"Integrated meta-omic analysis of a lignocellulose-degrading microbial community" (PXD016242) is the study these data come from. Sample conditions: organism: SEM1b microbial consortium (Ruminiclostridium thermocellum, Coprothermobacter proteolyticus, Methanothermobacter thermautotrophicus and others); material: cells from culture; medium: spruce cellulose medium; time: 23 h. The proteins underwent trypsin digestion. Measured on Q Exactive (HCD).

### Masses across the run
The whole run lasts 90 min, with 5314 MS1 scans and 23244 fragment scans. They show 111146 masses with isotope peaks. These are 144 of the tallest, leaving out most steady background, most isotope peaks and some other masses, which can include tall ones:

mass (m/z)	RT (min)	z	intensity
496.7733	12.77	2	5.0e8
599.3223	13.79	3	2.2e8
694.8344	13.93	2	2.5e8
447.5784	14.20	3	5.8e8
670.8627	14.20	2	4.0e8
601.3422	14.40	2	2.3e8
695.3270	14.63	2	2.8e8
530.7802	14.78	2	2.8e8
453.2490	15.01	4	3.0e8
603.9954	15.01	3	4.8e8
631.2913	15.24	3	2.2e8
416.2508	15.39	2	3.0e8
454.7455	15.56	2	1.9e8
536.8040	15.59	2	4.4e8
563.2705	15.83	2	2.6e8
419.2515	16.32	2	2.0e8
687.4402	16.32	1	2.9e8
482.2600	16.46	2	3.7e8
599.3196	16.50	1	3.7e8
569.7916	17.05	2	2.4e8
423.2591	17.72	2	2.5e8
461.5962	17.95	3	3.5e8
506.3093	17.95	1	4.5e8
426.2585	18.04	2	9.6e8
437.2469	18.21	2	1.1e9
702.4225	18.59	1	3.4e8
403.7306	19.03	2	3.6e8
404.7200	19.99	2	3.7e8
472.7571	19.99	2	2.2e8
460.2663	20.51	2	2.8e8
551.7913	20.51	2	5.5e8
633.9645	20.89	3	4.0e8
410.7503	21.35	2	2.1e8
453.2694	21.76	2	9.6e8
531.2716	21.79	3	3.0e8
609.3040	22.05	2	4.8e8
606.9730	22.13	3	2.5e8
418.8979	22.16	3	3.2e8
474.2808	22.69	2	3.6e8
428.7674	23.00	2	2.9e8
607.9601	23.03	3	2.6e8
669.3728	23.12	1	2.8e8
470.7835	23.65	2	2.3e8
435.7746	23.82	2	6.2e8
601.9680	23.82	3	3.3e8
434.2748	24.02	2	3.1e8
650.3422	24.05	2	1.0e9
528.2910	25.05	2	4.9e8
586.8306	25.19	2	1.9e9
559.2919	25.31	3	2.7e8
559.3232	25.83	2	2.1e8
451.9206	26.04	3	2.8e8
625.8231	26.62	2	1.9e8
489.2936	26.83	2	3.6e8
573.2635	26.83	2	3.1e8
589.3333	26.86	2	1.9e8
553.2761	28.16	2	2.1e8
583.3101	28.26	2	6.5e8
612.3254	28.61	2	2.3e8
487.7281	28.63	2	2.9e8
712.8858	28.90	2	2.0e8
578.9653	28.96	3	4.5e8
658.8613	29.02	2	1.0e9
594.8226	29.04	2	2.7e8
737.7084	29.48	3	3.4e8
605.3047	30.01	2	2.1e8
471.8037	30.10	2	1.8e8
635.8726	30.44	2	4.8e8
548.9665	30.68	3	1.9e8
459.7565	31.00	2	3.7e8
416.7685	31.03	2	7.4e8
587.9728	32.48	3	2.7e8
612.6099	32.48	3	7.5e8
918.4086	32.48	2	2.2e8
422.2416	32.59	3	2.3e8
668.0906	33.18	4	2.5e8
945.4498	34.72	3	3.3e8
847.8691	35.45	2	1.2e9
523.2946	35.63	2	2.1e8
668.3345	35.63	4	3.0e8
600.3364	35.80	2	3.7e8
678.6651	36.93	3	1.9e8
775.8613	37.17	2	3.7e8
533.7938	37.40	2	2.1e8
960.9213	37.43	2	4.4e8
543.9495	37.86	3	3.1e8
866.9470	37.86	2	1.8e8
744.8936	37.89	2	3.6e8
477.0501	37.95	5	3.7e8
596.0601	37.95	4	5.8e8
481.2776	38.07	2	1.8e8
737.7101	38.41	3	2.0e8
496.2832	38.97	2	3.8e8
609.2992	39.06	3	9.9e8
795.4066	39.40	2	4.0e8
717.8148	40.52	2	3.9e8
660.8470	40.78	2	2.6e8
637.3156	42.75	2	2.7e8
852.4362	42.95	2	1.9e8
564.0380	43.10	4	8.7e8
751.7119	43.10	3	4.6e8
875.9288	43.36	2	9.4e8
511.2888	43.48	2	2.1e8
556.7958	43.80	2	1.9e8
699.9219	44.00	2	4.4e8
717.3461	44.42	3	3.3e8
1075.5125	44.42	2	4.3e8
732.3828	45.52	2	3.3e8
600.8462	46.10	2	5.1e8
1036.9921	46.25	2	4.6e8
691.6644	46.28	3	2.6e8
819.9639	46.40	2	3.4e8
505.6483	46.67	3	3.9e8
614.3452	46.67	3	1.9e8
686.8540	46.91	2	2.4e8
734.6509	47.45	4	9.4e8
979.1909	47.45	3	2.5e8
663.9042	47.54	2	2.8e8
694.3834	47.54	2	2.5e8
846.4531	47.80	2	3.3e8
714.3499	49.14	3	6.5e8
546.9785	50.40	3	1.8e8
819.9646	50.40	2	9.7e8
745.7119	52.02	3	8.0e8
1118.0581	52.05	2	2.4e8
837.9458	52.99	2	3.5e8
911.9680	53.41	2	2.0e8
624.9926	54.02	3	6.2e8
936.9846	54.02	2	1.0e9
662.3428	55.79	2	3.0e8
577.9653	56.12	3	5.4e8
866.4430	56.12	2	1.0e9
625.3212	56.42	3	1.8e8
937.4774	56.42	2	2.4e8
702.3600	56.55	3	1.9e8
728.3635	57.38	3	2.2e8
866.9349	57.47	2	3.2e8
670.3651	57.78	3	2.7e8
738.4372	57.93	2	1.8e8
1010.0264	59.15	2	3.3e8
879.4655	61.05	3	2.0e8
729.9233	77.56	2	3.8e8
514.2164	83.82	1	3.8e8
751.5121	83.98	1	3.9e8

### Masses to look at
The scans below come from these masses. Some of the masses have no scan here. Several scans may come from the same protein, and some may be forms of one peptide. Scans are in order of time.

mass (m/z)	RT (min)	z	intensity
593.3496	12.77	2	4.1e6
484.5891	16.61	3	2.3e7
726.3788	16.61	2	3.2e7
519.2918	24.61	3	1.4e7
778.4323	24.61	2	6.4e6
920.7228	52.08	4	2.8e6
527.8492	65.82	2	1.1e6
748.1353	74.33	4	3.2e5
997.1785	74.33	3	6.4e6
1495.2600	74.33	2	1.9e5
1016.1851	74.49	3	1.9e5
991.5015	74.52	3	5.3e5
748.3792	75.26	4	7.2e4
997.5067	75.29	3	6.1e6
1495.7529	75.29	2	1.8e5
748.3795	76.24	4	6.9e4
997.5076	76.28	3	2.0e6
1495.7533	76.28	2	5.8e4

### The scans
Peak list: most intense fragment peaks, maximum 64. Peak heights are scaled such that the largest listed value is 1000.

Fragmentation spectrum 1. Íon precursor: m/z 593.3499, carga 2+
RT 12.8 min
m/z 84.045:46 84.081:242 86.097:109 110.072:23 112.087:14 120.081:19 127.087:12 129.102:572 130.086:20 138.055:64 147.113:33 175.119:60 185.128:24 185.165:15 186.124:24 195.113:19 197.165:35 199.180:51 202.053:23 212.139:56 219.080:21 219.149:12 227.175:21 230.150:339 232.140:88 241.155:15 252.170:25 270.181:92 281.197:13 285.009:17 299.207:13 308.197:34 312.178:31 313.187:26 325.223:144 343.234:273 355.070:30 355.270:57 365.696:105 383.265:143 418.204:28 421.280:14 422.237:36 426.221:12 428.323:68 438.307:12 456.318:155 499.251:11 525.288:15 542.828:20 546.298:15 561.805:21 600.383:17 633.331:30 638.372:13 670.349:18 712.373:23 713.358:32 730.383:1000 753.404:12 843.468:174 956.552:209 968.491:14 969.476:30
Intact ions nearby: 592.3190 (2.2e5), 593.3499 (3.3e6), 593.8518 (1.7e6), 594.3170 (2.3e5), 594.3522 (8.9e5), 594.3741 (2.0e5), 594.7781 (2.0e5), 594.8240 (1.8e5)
Assigned peaks:
175.119 → y1+
232.140 → y2+
418.204 → y4+
546.298 → y5+
633.331 → y6+
730.383 → y7+
365.696 → y7++
843.468 → y8+
422.237 → y8++
956.552 → y9+
542.828 → y10++
230.150 → b2+
343.234 → b3+
456.318 → b4+
712.373 → y7-H2O+
713.358 → y7-NH3+
212.139 → b2-H2O+
325.223 → b3-H2O+
438.307 → b4-H2O+
428.323 → a4+
186.124 → internal KG
199.180 → internal LI-CO
227.175 → internal LI
313.187 → internal PSK
355.270 → internal KLI
499.251 → internal PSKGE
84.045 → E-H2O immonium
84.081 → K-NH3 immonium
86.097 → L/I immonium
112.087 → R-NH3 immonium
Top candidate: TKLIPSKGEGR
Probability correct: 0.99
From: Tyrosine--tRNA ligase (tyrS, A3DDC9, Acetivibrio thermocellus)
Looks chimeric with: AM[Oxidation]SENIVNHR/2 at m/z 593.78, with b2+ 219.080, y2+ 312.178, y3+ 426.221, y4+ 525.288, y5+ 638.372, y8+ 968.491

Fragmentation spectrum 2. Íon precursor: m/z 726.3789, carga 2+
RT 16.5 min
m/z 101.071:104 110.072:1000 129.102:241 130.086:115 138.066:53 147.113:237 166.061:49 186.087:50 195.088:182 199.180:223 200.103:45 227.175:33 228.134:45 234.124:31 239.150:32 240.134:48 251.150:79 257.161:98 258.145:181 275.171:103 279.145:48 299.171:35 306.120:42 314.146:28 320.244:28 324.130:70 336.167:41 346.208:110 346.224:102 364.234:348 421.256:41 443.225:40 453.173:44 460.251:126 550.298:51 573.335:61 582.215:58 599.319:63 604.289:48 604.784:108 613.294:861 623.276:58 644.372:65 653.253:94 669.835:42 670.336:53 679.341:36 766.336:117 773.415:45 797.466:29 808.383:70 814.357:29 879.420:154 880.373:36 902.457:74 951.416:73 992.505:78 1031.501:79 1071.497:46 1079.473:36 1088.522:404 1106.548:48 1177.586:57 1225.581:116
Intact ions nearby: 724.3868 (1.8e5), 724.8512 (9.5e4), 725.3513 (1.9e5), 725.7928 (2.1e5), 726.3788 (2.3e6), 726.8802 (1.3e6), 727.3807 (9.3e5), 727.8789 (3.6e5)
Assigned peaks:
147.113 → y1+
275.171 → y2+
346.208 → y3+
460.251 → y4+
573.335 → y5+
644.372 → y6+
773.415 → y7+
902.457 → y8+
1031.501 → y9+
1088.522 → y10+
1225.581 → y11+
613.294 → y11++
669.835 → y12++
227.175 → b2+
364.234 → b3+
421.256 → b4+
550.298 → b5+
679.341 → b6+
808.383 → b7+
879.420 → b8+
992.505 → b9+
1106.548 → b10+
1177.586 → b11+
129.102 → y1-H2O+
130.086 → y1-NH3+
257.161 → y2-H2O+
258.145 → y2-NH3+
443.225 → y4-NH3+
1071.497 → y10-NH3+
604.289 → y11-H2O++
604.784 → y11-NH3++
346.224 → b3-H2O+
199.180 → a2+
186.087 → internal NA
195.088 → internal HG
200.103 → internal AQ
228.134 → internal LN
251.150 → internal IH
299.171 → internal ALN
306.120 → internal HGE-H2O
314.146 → internal NAQ
324.130 → internal HGE
453.173 → internal HGEE
101.071 → Q immonium
110.072 → H immonium
670.336 → y12++ isotope
Top candidate: LIHGEEEALNAQK
Probability correct: 0.99
From: Tyrosine--tRNA ligase (tyrS, A3DDC9, Acetivibrio thermocellus)

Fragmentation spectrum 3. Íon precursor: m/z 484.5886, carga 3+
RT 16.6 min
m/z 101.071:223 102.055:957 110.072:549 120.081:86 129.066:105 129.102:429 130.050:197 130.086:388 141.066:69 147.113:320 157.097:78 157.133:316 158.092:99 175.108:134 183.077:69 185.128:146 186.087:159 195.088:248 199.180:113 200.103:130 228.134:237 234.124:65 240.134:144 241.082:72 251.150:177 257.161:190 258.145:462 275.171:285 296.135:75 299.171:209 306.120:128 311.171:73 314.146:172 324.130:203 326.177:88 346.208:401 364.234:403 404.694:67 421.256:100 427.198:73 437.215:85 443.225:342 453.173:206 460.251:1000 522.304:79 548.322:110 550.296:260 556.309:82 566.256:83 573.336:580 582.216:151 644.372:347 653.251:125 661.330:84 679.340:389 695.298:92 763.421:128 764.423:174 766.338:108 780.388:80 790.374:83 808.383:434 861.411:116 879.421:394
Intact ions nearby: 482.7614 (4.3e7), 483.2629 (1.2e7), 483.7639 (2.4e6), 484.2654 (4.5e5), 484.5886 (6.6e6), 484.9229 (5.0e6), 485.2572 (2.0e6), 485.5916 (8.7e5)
The same neutral mass as scan 2, in a different charge state and at about the same time. Shared peaks include that scan's b7+, b8+, y1+, y2+, y3+, y4+, y5+ and y6+.
Assigned peaks:
147.113 → y1+
275.171 → y2+
346.208 → y3+
460.251 → y4+
573.336 → y5+
644.372 → y6+
364.234 → b3+
421.256 → b4+
550.296 → b5+
679.340 → b6+
808.383 → b7+
404.694 → b7++
879.421 → b8+
129.102 → y1-H2O+
130.086 → y1-NH3+
257.161 → y2-H2O+
258.145 → y2-NH3+
443.225 → y4-NH3+
556.309 → y5-NH3+
661.330 → b6-H2O+
790.374 → b7-H2O+
861.411 → b8-H2O+
199.180 → a2+
522.304 → a5+
780.388 → a7+
157.133 → internal AL-CO
158.092 → internal NA-CO
185.128 → internal AL
186.087 → internal NA
195.088 → internal HG
200.103 → internal AQ
228.134 → internal LN
251.150 → internal IH
299.171 → internal ALN
306.120 → internal HGE-H2O
314.146 → internal NAQ
324.130 → internal HGE
437.215 → internal IHGE
453.173 → internal HGEE
101.071 → Q immonium
102.055 → E immonium
110.072 → H immonium
Top candidate: LIHGEEEALNAQK
Probability correct: 0.98
From: Tyrosine--tRNA ligase (tyrS, A3DDC9, Acetivibrio thermocellus)

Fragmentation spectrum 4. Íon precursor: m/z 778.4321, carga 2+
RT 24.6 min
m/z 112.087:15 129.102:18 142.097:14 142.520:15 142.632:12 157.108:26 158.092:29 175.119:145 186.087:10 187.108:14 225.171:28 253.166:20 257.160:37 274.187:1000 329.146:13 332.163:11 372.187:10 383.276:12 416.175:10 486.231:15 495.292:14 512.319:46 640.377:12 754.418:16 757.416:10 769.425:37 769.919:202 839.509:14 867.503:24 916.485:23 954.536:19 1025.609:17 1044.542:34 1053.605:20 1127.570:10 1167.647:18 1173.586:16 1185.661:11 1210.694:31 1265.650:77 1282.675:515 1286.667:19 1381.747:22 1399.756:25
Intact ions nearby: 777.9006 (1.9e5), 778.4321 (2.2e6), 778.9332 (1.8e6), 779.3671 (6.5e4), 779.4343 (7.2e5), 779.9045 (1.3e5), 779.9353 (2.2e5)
Assigned peaks:
175.119 → y1+
274.187 → y2+
916.485 → y9+
1044.542 → y10+
1173.586 → y11+
1286.667 → y12+
1399.756 → y13+
383.276 → b3+
512.319 → b4+
640.377 → b5+
754.418 → b7+
867.503 → b8+
954.536 → b9+
1053.605 → b10+
1167.647 → b11+
1282.675 → b12+
1381.747 → b13+
157.108 → y1-H2O+
158.092 → y1-NH3+
257.160 → y2-NH3+
372.187 → y3-NH3+
486.231 → y4-NH3+
253.166 → b2-NH3+
495.292 → b4-NH3+
1265.650 → b12-NH3+
839.509 → a8+
1025.609 → a10+
769.425 → prec-H2O++
769.919 → prec-NH3++
186.087 → internal QG
187.108 → internal SV
329.146 → internal VND
416.175 → internal SVND
112.087 → R-NH3 immonium
Top candidate: RLIEQGGISVNDVR
Probability correct: 0.99
From: Tyrosine--tRNA ligase (tyrS, A3DDC9, Acetivibrio thermocellus)

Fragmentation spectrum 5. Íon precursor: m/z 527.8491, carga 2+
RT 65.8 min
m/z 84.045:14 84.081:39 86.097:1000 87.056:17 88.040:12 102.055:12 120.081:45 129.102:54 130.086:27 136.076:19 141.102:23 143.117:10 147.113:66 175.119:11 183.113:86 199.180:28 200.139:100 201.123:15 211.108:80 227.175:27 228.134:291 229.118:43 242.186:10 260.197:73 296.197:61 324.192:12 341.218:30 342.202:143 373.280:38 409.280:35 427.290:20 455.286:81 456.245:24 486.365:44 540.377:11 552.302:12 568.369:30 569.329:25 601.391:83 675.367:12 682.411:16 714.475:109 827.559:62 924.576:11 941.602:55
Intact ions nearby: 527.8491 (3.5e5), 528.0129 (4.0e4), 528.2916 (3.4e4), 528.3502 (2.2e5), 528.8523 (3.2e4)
Assigned peaks:
147.113 → y1+
260.197 → y2+
373.280 → y3+
486.365 → y4+
601.391 → y5+
714.475 → y6+
827.559 → y7+
941.602 → y8+
228.134 → b2+
341.218 → b3+
569.329 → b5+
682.411 → b6+
129.102 → y1-H2O+
130.086 → y1-NH3+
242.186 → y2-H2O+
924.576 → y8-NH3+
211.108 → b2-NH3+
324.192 → b3-NH3+
552.302 → b5-NH3+
200.139 → a2+
199.180 → internal II-CO
201.123 → internal ID-CO
227.175 → internal II
229.118 → internal ID
342.202 → internal IID
455.286 → internal IIDL
456.245 → internal NIID
84.081 → K-NH3 immonium
86.097 → L/I immonium
87.056 → N immonium
88.040 → D immonium
Top candidate: INIIDLLLK
Probability correct: 0.99
From: Tyrosine--tRNA ligase (tyrS, A3DDC9, Acetivibrio thermocellus)

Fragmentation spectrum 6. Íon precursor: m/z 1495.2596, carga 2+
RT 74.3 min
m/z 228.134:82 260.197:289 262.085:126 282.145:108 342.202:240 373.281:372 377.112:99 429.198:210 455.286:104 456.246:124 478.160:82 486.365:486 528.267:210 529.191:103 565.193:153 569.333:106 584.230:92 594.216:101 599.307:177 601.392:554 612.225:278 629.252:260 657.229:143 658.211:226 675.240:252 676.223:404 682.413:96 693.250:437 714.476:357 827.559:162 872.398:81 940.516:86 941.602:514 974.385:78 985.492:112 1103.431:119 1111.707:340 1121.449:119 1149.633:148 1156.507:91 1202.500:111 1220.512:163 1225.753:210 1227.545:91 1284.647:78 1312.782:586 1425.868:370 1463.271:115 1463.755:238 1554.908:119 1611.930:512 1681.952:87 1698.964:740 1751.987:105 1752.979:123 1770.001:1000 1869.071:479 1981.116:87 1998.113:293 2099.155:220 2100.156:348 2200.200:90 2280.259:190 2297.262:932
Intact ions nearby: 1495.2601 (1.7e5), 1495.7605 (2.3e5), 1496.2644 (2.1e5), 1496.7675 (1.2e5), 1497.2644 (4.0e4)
Relative to scan 5, the neutral mass is about 1934.82 Da heavier. Recurring here: that scan's y2+, y3+, y4+, y5+, y6+, y7+ and y8+.
Assigned peaks:
260.197 → y2+
373.281 → y3+
486.365 → y4+
601.392 → y5+
714.476 → y6+
827.559 → y7+
941.602 → y8+
1111.707 → y10+
1225.753 → y11+
1312.782 → y12+
1425.868 → y13+
1554.908 → y14+
1611.930 → y15+
1698.964 → y16+
1770.001 → y17+
1869.071 → y18+
1998.113 → y19+
2099.155 → y20+
2200.200 → y21+
2297.262 → y22+
693.250 → b7+
1121.449 → b11+
1220.512 → b12+
1751.987 → y17-H2O+
1752.979 → y17-NH3+
529.191 → b6-NH3+
629.252 → b7-CH4SO+
675.240 → b7-H2O+
676.223 → b7-NH3+
974.385 → b10-H2O+
1103.431 → b11-H2O+
1156.507 → b12-CH4SO+
1202.500 → b12-H2O+
1227.545 → b13-CH4SO+
228.134 → internal IN
262.085 → internal NM[Oxidation]
342.202 → internal IID
377.112 → internal DNM[Oxidation]
429.198 → internal PTTE
455.286 → internal IIDL
456.246 → internal NIID
478.160 → internal TDNM[Oxidation]
528.267 → internal PTTEV
599.307 → internal PTTEVA
2100.156 → y20+ isotope
Top candidate: GASTDNM[Oxidation]PTTEVASGELSNGINIIDLLLK
Probability correct: 0.99
From: Tyrosine--tRNA ligase (tyrS, A3DDC9, Acetivibrio thermocellus)

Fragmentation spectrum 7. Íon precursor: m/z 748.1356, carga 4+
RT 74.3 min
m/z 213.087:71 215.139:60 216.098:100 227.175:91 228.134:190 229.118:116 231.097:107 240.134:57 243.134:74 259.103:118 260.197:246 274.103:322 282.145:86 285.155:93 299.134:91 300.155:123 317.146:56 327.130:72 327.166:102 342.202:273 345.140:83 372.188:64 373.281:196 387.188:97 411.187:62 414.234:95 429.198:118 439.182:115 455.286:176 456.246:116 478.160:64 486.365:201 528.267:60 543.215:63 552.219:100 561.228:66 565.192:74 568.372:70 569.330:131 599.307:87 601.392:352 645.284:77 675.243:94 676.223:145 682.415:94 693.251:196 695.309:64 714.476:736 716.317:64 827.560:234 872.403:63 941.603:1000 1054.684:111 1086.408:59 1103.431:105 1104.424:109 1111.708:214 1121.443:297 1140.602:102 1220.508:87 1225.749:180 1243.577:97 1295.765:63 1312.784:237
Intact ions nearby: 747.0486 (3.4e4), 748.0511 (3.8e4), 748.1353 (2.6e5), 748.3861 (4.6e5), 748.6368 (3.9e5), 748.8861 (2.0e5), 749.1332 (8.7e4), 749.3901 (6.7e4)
Same neutral mass as scan 6, in a different charge state and at about the same time. Recurring here: scan 6's y4+, y5+, y6+, y7+, y8+, y10+, y11+ and y12+.
Assigned peaks:
260.197 → y2+
373.281 → y3+
486.365 → y4+
601.392 → y5+
714.476 → y6+
827.560 → y7+
941.603 → y8+
1054.684 → y9+
1111.708 → y10+
1225.749 → y11+
1312.784 → y12+
216.098 → b3+
317.146 → b4+
693.251 → b7+
1121.443 → b11+
1220.508 → b12+
1295.765 → y12-NH3+
299.134 → b4-H2O+
675.243 → b7-H2O+
676.223 → b7-NH3+
1103.431 → b11-H2O+
1104.424 → b11-NH3+
213.087 → internal TE-H2O
215.139 → internal EL-CO
227.175 → internal II
228.134 → internal IN
229.118 → internal EV
231.097 → internal TE
243.134 → internal EL
259.103 → internal SNG
274.103 → internal SGE
282.145 → internal PTT-H2O
285.155 → internal NGI
300.155 → internal PTT
342.202 → internal IID
345.140 → internal ASGE
372.188 → internal LSNG
387.188 → internal EVAS
429.198 → internal PTTE
455.286 → internal IIDL
456.246 → internal NIID
478.160 → internal TDNM[Oxidation]
528.267 → internal PTTEV
599.307 → internal PTTEVA
Top candidate: GASTDNM[Oxidation]PTTEVASGELSNGINIIDLLLK
Probability correct: 0.99
From: Tyrosine--tRNA ligase (tyrS, A3DDC9, Acetivibrio thermocellus)

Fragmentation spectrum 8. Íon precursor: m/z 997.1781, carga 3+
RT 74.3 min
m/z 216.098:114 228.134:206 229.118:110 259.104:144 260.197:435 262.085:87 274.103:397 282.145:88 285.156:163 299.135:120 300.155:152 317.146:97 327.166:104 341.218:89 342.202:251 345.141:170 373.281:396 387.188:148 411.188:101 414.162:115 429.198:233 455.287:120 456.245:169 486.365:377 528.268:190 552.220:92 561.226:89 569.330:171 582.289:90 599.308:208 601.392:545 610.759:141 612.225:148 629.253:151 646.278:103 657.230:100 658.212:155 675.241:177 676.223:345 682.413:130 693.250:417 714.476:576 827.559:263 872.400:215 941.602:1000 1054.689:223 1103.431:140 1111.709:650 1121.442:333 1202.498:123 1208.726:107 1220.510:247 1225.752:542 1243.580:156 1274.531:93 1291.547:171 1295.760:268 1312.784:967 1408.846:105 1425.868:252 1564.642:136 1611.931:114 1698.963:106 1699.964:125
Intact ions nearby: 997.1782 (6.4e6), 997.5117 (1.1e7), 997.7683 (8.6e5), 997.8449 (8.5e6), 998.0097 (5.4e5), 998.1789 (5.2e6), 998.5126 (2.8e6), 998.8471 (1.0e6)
The same neutral mass as scan 7, in a different charge state and at about the same time. Recurring here: scan 7's y5+, y6+, y7+, y8+, y9+, y10+, y11+ and y12+.
Assigned peaks:
260.197 → y2+
373.281 → y3+
486.365 → y4+
601.392 → y5+
714.476 → y6+
827.559 → y7+
941.602 → y8+
1054.689 → y9+
1111.709 → y10+
1225.752 → y11+
1312.784 → y12+
1425.868 → y13+
1611.931 → y15+
1698.963 → y16+
216.098 → b3+
317.146 → b4+
693.250 → b7+
1121.442 → b11+
1220.510 → b12+
1291.547 → b13+
1564.642 → b16+
1208.726 → y11-NH3+
1295.760 → y12-NH3+
1408.846 → y13-NH3+
299.135 → b4-H2O+
414.162 → b5-H2O+
629.253 → b7-CH4SO+
675.241 → b7-H2O+
676.223 → b7-NH3+
1103.431 → b11-H2O+
1202.498 → b12-H2O+
1274.531 → b13-NH3+
228.134 → internal IN
229.118 → internal EV
259.104 → internal SNG
262.085 → internal NM[Oxidation]
274.103 → internal SGE
282.145 → internal PTT-H2O
285.156 → internal NGI
300.155 → internal PTT
341.218 → internal INI
342.202 → internal IID
345.141 → internal ASGE
387.188 → internal EVAS
429.198 → internal PTTE
455.287 → internal IIDL
456.245 → internal NIID
528.268 → internal PTTEV
1699.964 → y16+ isotope
Top candidate: GASTDNM[Oxidation]PTTEVASGELSNGINIIDLLLK
Probability correct: 0.99
From: Tyrosine--tRNA ligase (tyrS, A3DDC9, Acetivibrio thermocellus)

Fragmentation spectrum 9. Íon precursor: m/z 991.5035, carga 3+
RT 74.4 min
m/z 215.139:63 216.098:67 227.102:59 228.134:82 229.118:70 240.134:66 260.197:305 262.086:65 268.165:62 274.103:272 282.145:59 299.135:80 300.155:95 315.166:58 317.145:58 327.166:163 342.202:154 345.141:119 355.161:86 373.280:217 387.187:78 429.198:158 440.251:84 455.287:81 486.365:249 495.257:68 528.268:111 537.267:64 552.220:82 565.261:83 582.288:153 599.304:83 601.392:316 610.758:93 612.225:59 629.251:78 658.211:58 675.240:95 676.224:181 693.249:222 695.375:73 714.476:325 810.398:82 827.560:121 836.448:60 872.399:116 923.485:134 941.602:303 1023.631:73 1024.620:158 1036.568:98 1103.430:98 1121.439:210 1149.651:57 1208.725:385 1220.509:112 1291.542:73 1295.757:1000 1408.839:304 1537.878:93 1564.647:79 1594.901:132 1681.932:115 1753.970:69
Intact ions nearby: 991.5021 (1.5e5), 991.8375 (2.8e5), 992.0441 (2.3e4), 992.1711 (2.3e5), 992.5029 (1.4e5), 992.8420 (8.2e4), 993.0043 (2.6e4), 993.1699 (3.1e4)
Relative to scan 6, the neutral mass is about 17.02 Da lighter. The peaks in common include that scan's b12+, y2+, y3+, y4+, y5+, y6+, y7+ and y8+. Moved by the same mass: scan 6's y11+ to 1208.725, y12+ to 1295.757, y13+ to 1408.839, y14+ to 1537.878, y15+ to 1594.901.
Assigned peaks:
260.197 → y2+
373.280 → y3+
486.365 → y4+
601.392 → y5+
714.476 → y6+
827.560 → y7+
941.602 → y8+
1208.725 → y11+
1295.757 → y12+
1408.839 → y13+
1537.878 → y14+
1594.901 → y15+
1681.932 → y16+
216.098 → b3+
317.145 → b4+
693.249 → b7+
1121.439 → b11+
1220.509 → b12+
1291.542 → b13+
1564.647 → b16+
299.135 → b4-H2O+
629.251 → b7-CH4SO+
675.240 → b7-H2O+
676.224 → b7-NH3+
1103.430 → b11-H2O+
228.134 → internal IN
229.118 → internal EV
262.086 → internal NM[Oxidation]
274.103 → internal SGE
282.145 → internal PTT-H2O
300.155 → internal PTT
315.166 → internal VASG
342.202 → internal IID
345.141 → internal ASGE
355.161 → internal LSN[Ammonia-loss]G
387.187 → internal EVAS
429.198 → internal PTTE
455.287 → internal IIDL
528.268 → internal PTTEV
599.304 → internal PTTEVA
Top candidate: GASTDNM[Oxidation]PTTEVASGELSN[Ammonia-loss]GINIIDLLLK
Probability correct: 0.70
From: Tyrosine--tRNA ligase (tyrS, A3DDC9, Acetivibrio thermocellus), if the peptide is right

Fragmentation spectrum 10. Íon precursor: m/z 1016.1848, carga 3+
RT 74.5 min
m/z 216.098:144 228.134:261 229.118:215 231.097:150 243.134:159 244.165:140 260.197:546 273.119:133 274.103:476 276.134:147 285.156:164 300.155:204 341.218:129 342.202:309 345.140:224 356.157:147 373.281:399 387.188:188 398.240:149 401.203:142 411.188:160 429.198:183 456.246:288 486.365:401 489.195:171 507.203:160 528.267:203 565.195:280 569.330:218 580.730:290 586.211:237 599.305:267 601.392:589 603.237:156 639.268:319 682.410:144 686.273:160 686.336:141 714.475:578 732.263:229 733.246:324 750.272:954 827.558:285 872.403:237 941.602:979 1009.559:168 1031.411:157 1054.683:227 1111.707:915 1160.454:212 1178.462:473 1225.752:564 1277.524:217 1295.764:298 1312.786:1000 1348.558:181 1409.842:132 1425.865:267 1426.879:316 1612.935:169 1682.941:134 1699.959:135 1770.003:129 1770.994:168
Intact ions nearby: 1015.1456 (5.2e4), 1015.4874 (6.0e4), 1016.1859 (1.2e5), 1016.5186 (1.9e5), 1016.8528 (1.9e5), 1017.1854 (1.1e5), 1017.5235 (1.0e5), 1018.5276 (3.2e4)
Assigned peaks:
260.197 → y2+
373.281 → y3+
486.365 → y4+
601.392 → y5+
714.475 → y6+
827.558 → y7+
941.602 → y8+
1054.683 → y9+
1111.707 → y10+
1225.752 → y11+
1312.786 → y12+
1425.865 → y13+
1770.003 → y17+
216.098 → b3+
489.195 → b5+
603.237 → b6+
750.272 → b7+
1178.462 → b11+
1277.524 → b12+
1348.558 → b13+
1295.764 → y12-NH3+
586.211 → b6-NH3+
686.273 → b7-CH4SO+
732.263 → b7-H2O+
733.246 → b7-NH3+
1031.411 → b10-H2O+
1160.454 → b11-H2O+
228.134 → internal IN
229.118 → internal EV
231.097 → internal TE
243.134 → internal EL
274.103 → internal TD[Carbamidomethyl]
285.156 → internal NGI
300.155 → internal PTT
341.218 → internal INI
342.202 → internal IID
345.140 → internal ASGE
387.188 → internal EVAS
398.240 → internal GINI
401.203 → internal TEVA
429.198 → internal PTTE
456.246 → internal NIID
528.267 → internal PTTEV
599.305 → internal PTTEVA
1426.879 → y13+ isotope
1770.994 → y17+ isotope
Top candidate: GASTD[Carbamidomethyl]NM[Oxidation]PTTEVASGELSNGINIIDLLLK
Probability correct: 0.45
From: Tyrosine--tRNA ligase (tyrS, A3DDC9, Acetivibrio thermocellus), if the peptide is right

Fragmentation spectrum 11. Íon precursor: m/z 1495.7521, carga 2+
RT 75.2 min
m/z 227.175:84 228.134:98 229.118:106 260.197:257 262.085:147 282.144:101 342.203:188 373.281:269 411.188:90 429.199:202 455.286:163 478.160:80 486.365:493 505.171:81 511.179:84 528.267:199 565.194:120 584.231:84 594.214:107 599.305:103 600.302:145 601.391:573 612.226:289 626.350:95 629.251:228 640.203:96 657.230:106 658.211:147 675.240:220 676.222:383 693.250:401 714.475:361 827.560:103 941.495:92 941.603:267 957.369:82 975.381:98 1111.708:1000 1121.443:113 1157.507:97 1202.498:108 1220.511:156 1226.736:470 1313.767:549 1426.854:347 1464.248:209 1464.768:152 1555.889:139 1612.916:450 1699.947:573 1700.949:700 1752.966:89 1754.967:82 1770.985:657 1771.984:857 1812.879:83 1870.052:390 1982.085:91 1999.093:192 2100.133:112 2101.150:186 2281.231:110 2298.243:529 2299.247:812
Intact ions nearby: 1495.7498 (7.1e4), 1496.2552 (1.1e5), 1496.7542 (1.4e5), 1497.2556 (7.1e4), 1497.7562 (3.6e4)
Relative to scan 7, the neutral mass is about 0.98 Da heavier. Shared peaks include scan 7's y2+, y3+, y4+, y5+, y6+, y7+, y8+ and y10+. Shifted by that mass: scan 7's y11+ to 1226.736, y12+ to 1313.767.
Assigned peaks:
260.197 → y2+
373.281 → y3+
486.365 → y4+
601.391 → y5+
714.475 → y6+
827.560 → y7+
941.603 → y8+
1111.708 → y10+
1226.736 → y11+
1313.767 → y12+
1426.854 → y13+
1555.889 → y14+
1612.916 → y15+
1699.947 → y16+
1770.985 → y17+
1870.052 → y18+
1999.093 → y19+
2100.133 → y20+
2298.243 → y22+
693.250 → b7+
1121.443 → b11+
1220.511 → b12+
1752.966 → y17-H2O+
1982.085 → y19-NH3+
2281.231 → y22-NH3+
629.251 → b7-CH4SO+
675.240 → b7-H2O+
676.222 → b7-NH3+
975.381 → b10-NH3+
1202.498 → b12-H2O+
227.175 → internal II
228.134 → internal IN
229.118 → internal EV
262.085 → internal NM[Oxidation]
342.203 → internal IID
429.199 → internal PTTE
455.286 → internal IIDL
478.160 → internal TDNM[Oxidation]
528.267 → internal PTTEV
599.305 → internal PTTEVA
1700.949 → y16+ isotope
1771.984 → y17+ isotope
2101.150 → y20+ isotope
2299.247 → y22+ isotope
Top candidate: GASTDNM[Oxidation]PTTEVASGELSN[Deamidated]GINIIDLLLK
Probability correct: 0.99
From: Tyrosine--tRNA ligase (tyrS, A3DDC9, Acetivibrio thermocellus)

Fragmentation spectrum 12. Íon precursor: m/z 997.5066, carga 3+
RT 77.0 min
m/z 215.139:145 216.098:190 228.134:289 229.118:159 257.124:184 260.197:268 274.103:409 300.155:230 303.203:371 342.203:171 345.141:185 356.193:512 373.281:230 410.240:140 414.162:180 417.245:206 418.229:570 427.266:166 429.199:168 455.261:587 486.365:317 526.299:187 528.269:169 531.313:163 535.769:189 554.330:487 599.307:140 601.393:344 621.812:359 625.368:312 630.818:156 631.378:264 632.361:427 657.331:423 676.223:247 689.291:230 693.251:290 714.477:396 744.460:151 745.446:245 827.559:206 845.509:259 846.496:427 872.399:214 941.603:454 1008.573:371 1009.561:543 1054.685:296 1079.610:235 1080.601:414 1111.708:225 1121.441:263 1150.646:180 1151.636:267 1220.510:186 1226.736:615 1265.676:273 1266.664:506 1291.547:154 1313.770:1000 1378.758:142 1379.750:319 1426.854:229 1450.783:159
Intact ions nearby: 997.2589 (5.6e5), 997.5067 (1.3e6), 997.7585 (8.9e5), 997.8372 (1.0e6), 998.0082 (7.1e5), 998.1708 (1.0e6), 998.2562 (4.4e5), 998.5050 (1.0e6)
The same neutral mass as scan 11, in a different charge state, but 2 min later. Shared peaks include scan 11's y5+, y6+, y7+, y8+, y10+, y11+, y12+ and y13+.
Assigned peaks:
260.197 → y2+
373.281 → y3+
486.365 → y4+
601.393 → y5+
714.477 → y6+
827.559 → y7+
941.603 → y8+
1054.685 → y9+
1111.708 → y10+
1226.736 → y11+
1313.770 → y12+
1426.854 → y13+
216.098 → b3+
693.251 → b7+
1121.441 → b11+
1220.510 → b12+
1291.547 → b13+
414.162 → b5-H2O+
676.223 → b7-NH3+
274.103 → internal SGE
300.155 → internal PTT
342.203 → internal IID
345.141 → internal ASGE
429.199 → internal PTTE
528.269 → internal PTTEV
599.307 → internal PTTEVA
Top candidate: GASTDNM[Oxidation]PTTEVASGELSN[Deamidated]GINIIDLLLK
Probability correct: 0.99
From: Tyrosine--tRNA ligase (tyrS, A3DDC9, Acetivibrio thermocellus)

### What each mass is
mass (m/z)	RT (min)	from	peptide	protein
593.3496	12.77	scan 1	TKLIPSKGEGR	tyrS
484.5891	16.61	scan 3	LIHGEEEALNAQK	tyrS
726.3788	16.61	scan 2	LIHGEEEALNAQK	tyrS
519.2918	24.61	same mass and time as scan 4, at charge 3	RLIEQGGISVNDVR	tyrS
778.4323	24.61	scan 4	RLIEQGGISVNDVR	tyrS
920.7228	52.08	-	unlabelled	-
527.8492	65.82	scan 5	INIIDLLLK	tyrS
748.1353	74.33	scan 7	GASTDNM[Oxidation]PTTEVASGELSNGINIIDLLLK	tyrS
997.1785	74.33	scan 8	GASTDNM[Oxidation]PTTEVASGELSNGINIIDLLLK	tyrS
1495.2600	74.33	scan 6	GASTDNM[Oxidation]PTTEVASGELSNGINIIDLLLK	tyrS
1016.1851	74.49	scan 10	GASTD[Carbamidomethyl]NM[Oxidation]PTTEVASGELSNGINIIDLLLK (only a guess)	tyrS, if the peptide is right
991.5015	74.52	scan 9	GASTDNM[Oxidation]PTTEVASGELSN[Ammonia-loss]GINIIDLLLK (uncertain)	tyrS, if the peptide is right
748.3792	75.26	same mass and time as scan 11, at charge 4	GASTDNM[Oxidation]PTTEVASGELSN[Deamidated]GINIIDLLLK	tyrS
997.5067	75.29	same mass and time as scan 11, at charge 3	GASTDNM[Oxidation]PTTEVASGELSN[Deamidated]GINIIDLLLK	tyrS
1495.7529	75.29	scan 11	GASTDNM[Oxidation]PTTEVASGELSN[Deamidated]GINIIDLLLK	tyrS
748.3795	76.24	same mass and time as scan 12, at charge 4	GASTDNM[Oxidation]PTTEVASGELSN[Deamidated]GINIIDLLLK	tyrS
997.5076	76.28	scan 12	GASTDNM[Oxidation]PTTEVASGELSN[Deamidated]GINIIDLLLK	tyrS
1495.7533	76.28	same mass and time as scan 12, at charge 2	GASTDNM[Oxidation]PTTEVASGELSN[Deamidated]GINIIDLLLK	tyrS

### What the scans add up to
- Scans 1, 2, 3, 4, 5, 6, 7, 8, 11 and 12: 5 peptides of Tyrosine--tRNA ligase (tyrS, A3DDC9, Acetivibrio thermocellus). These scans cover residues 301-313 and 322-375 of its 408 residues. Scans 9 and 10 may belong here too.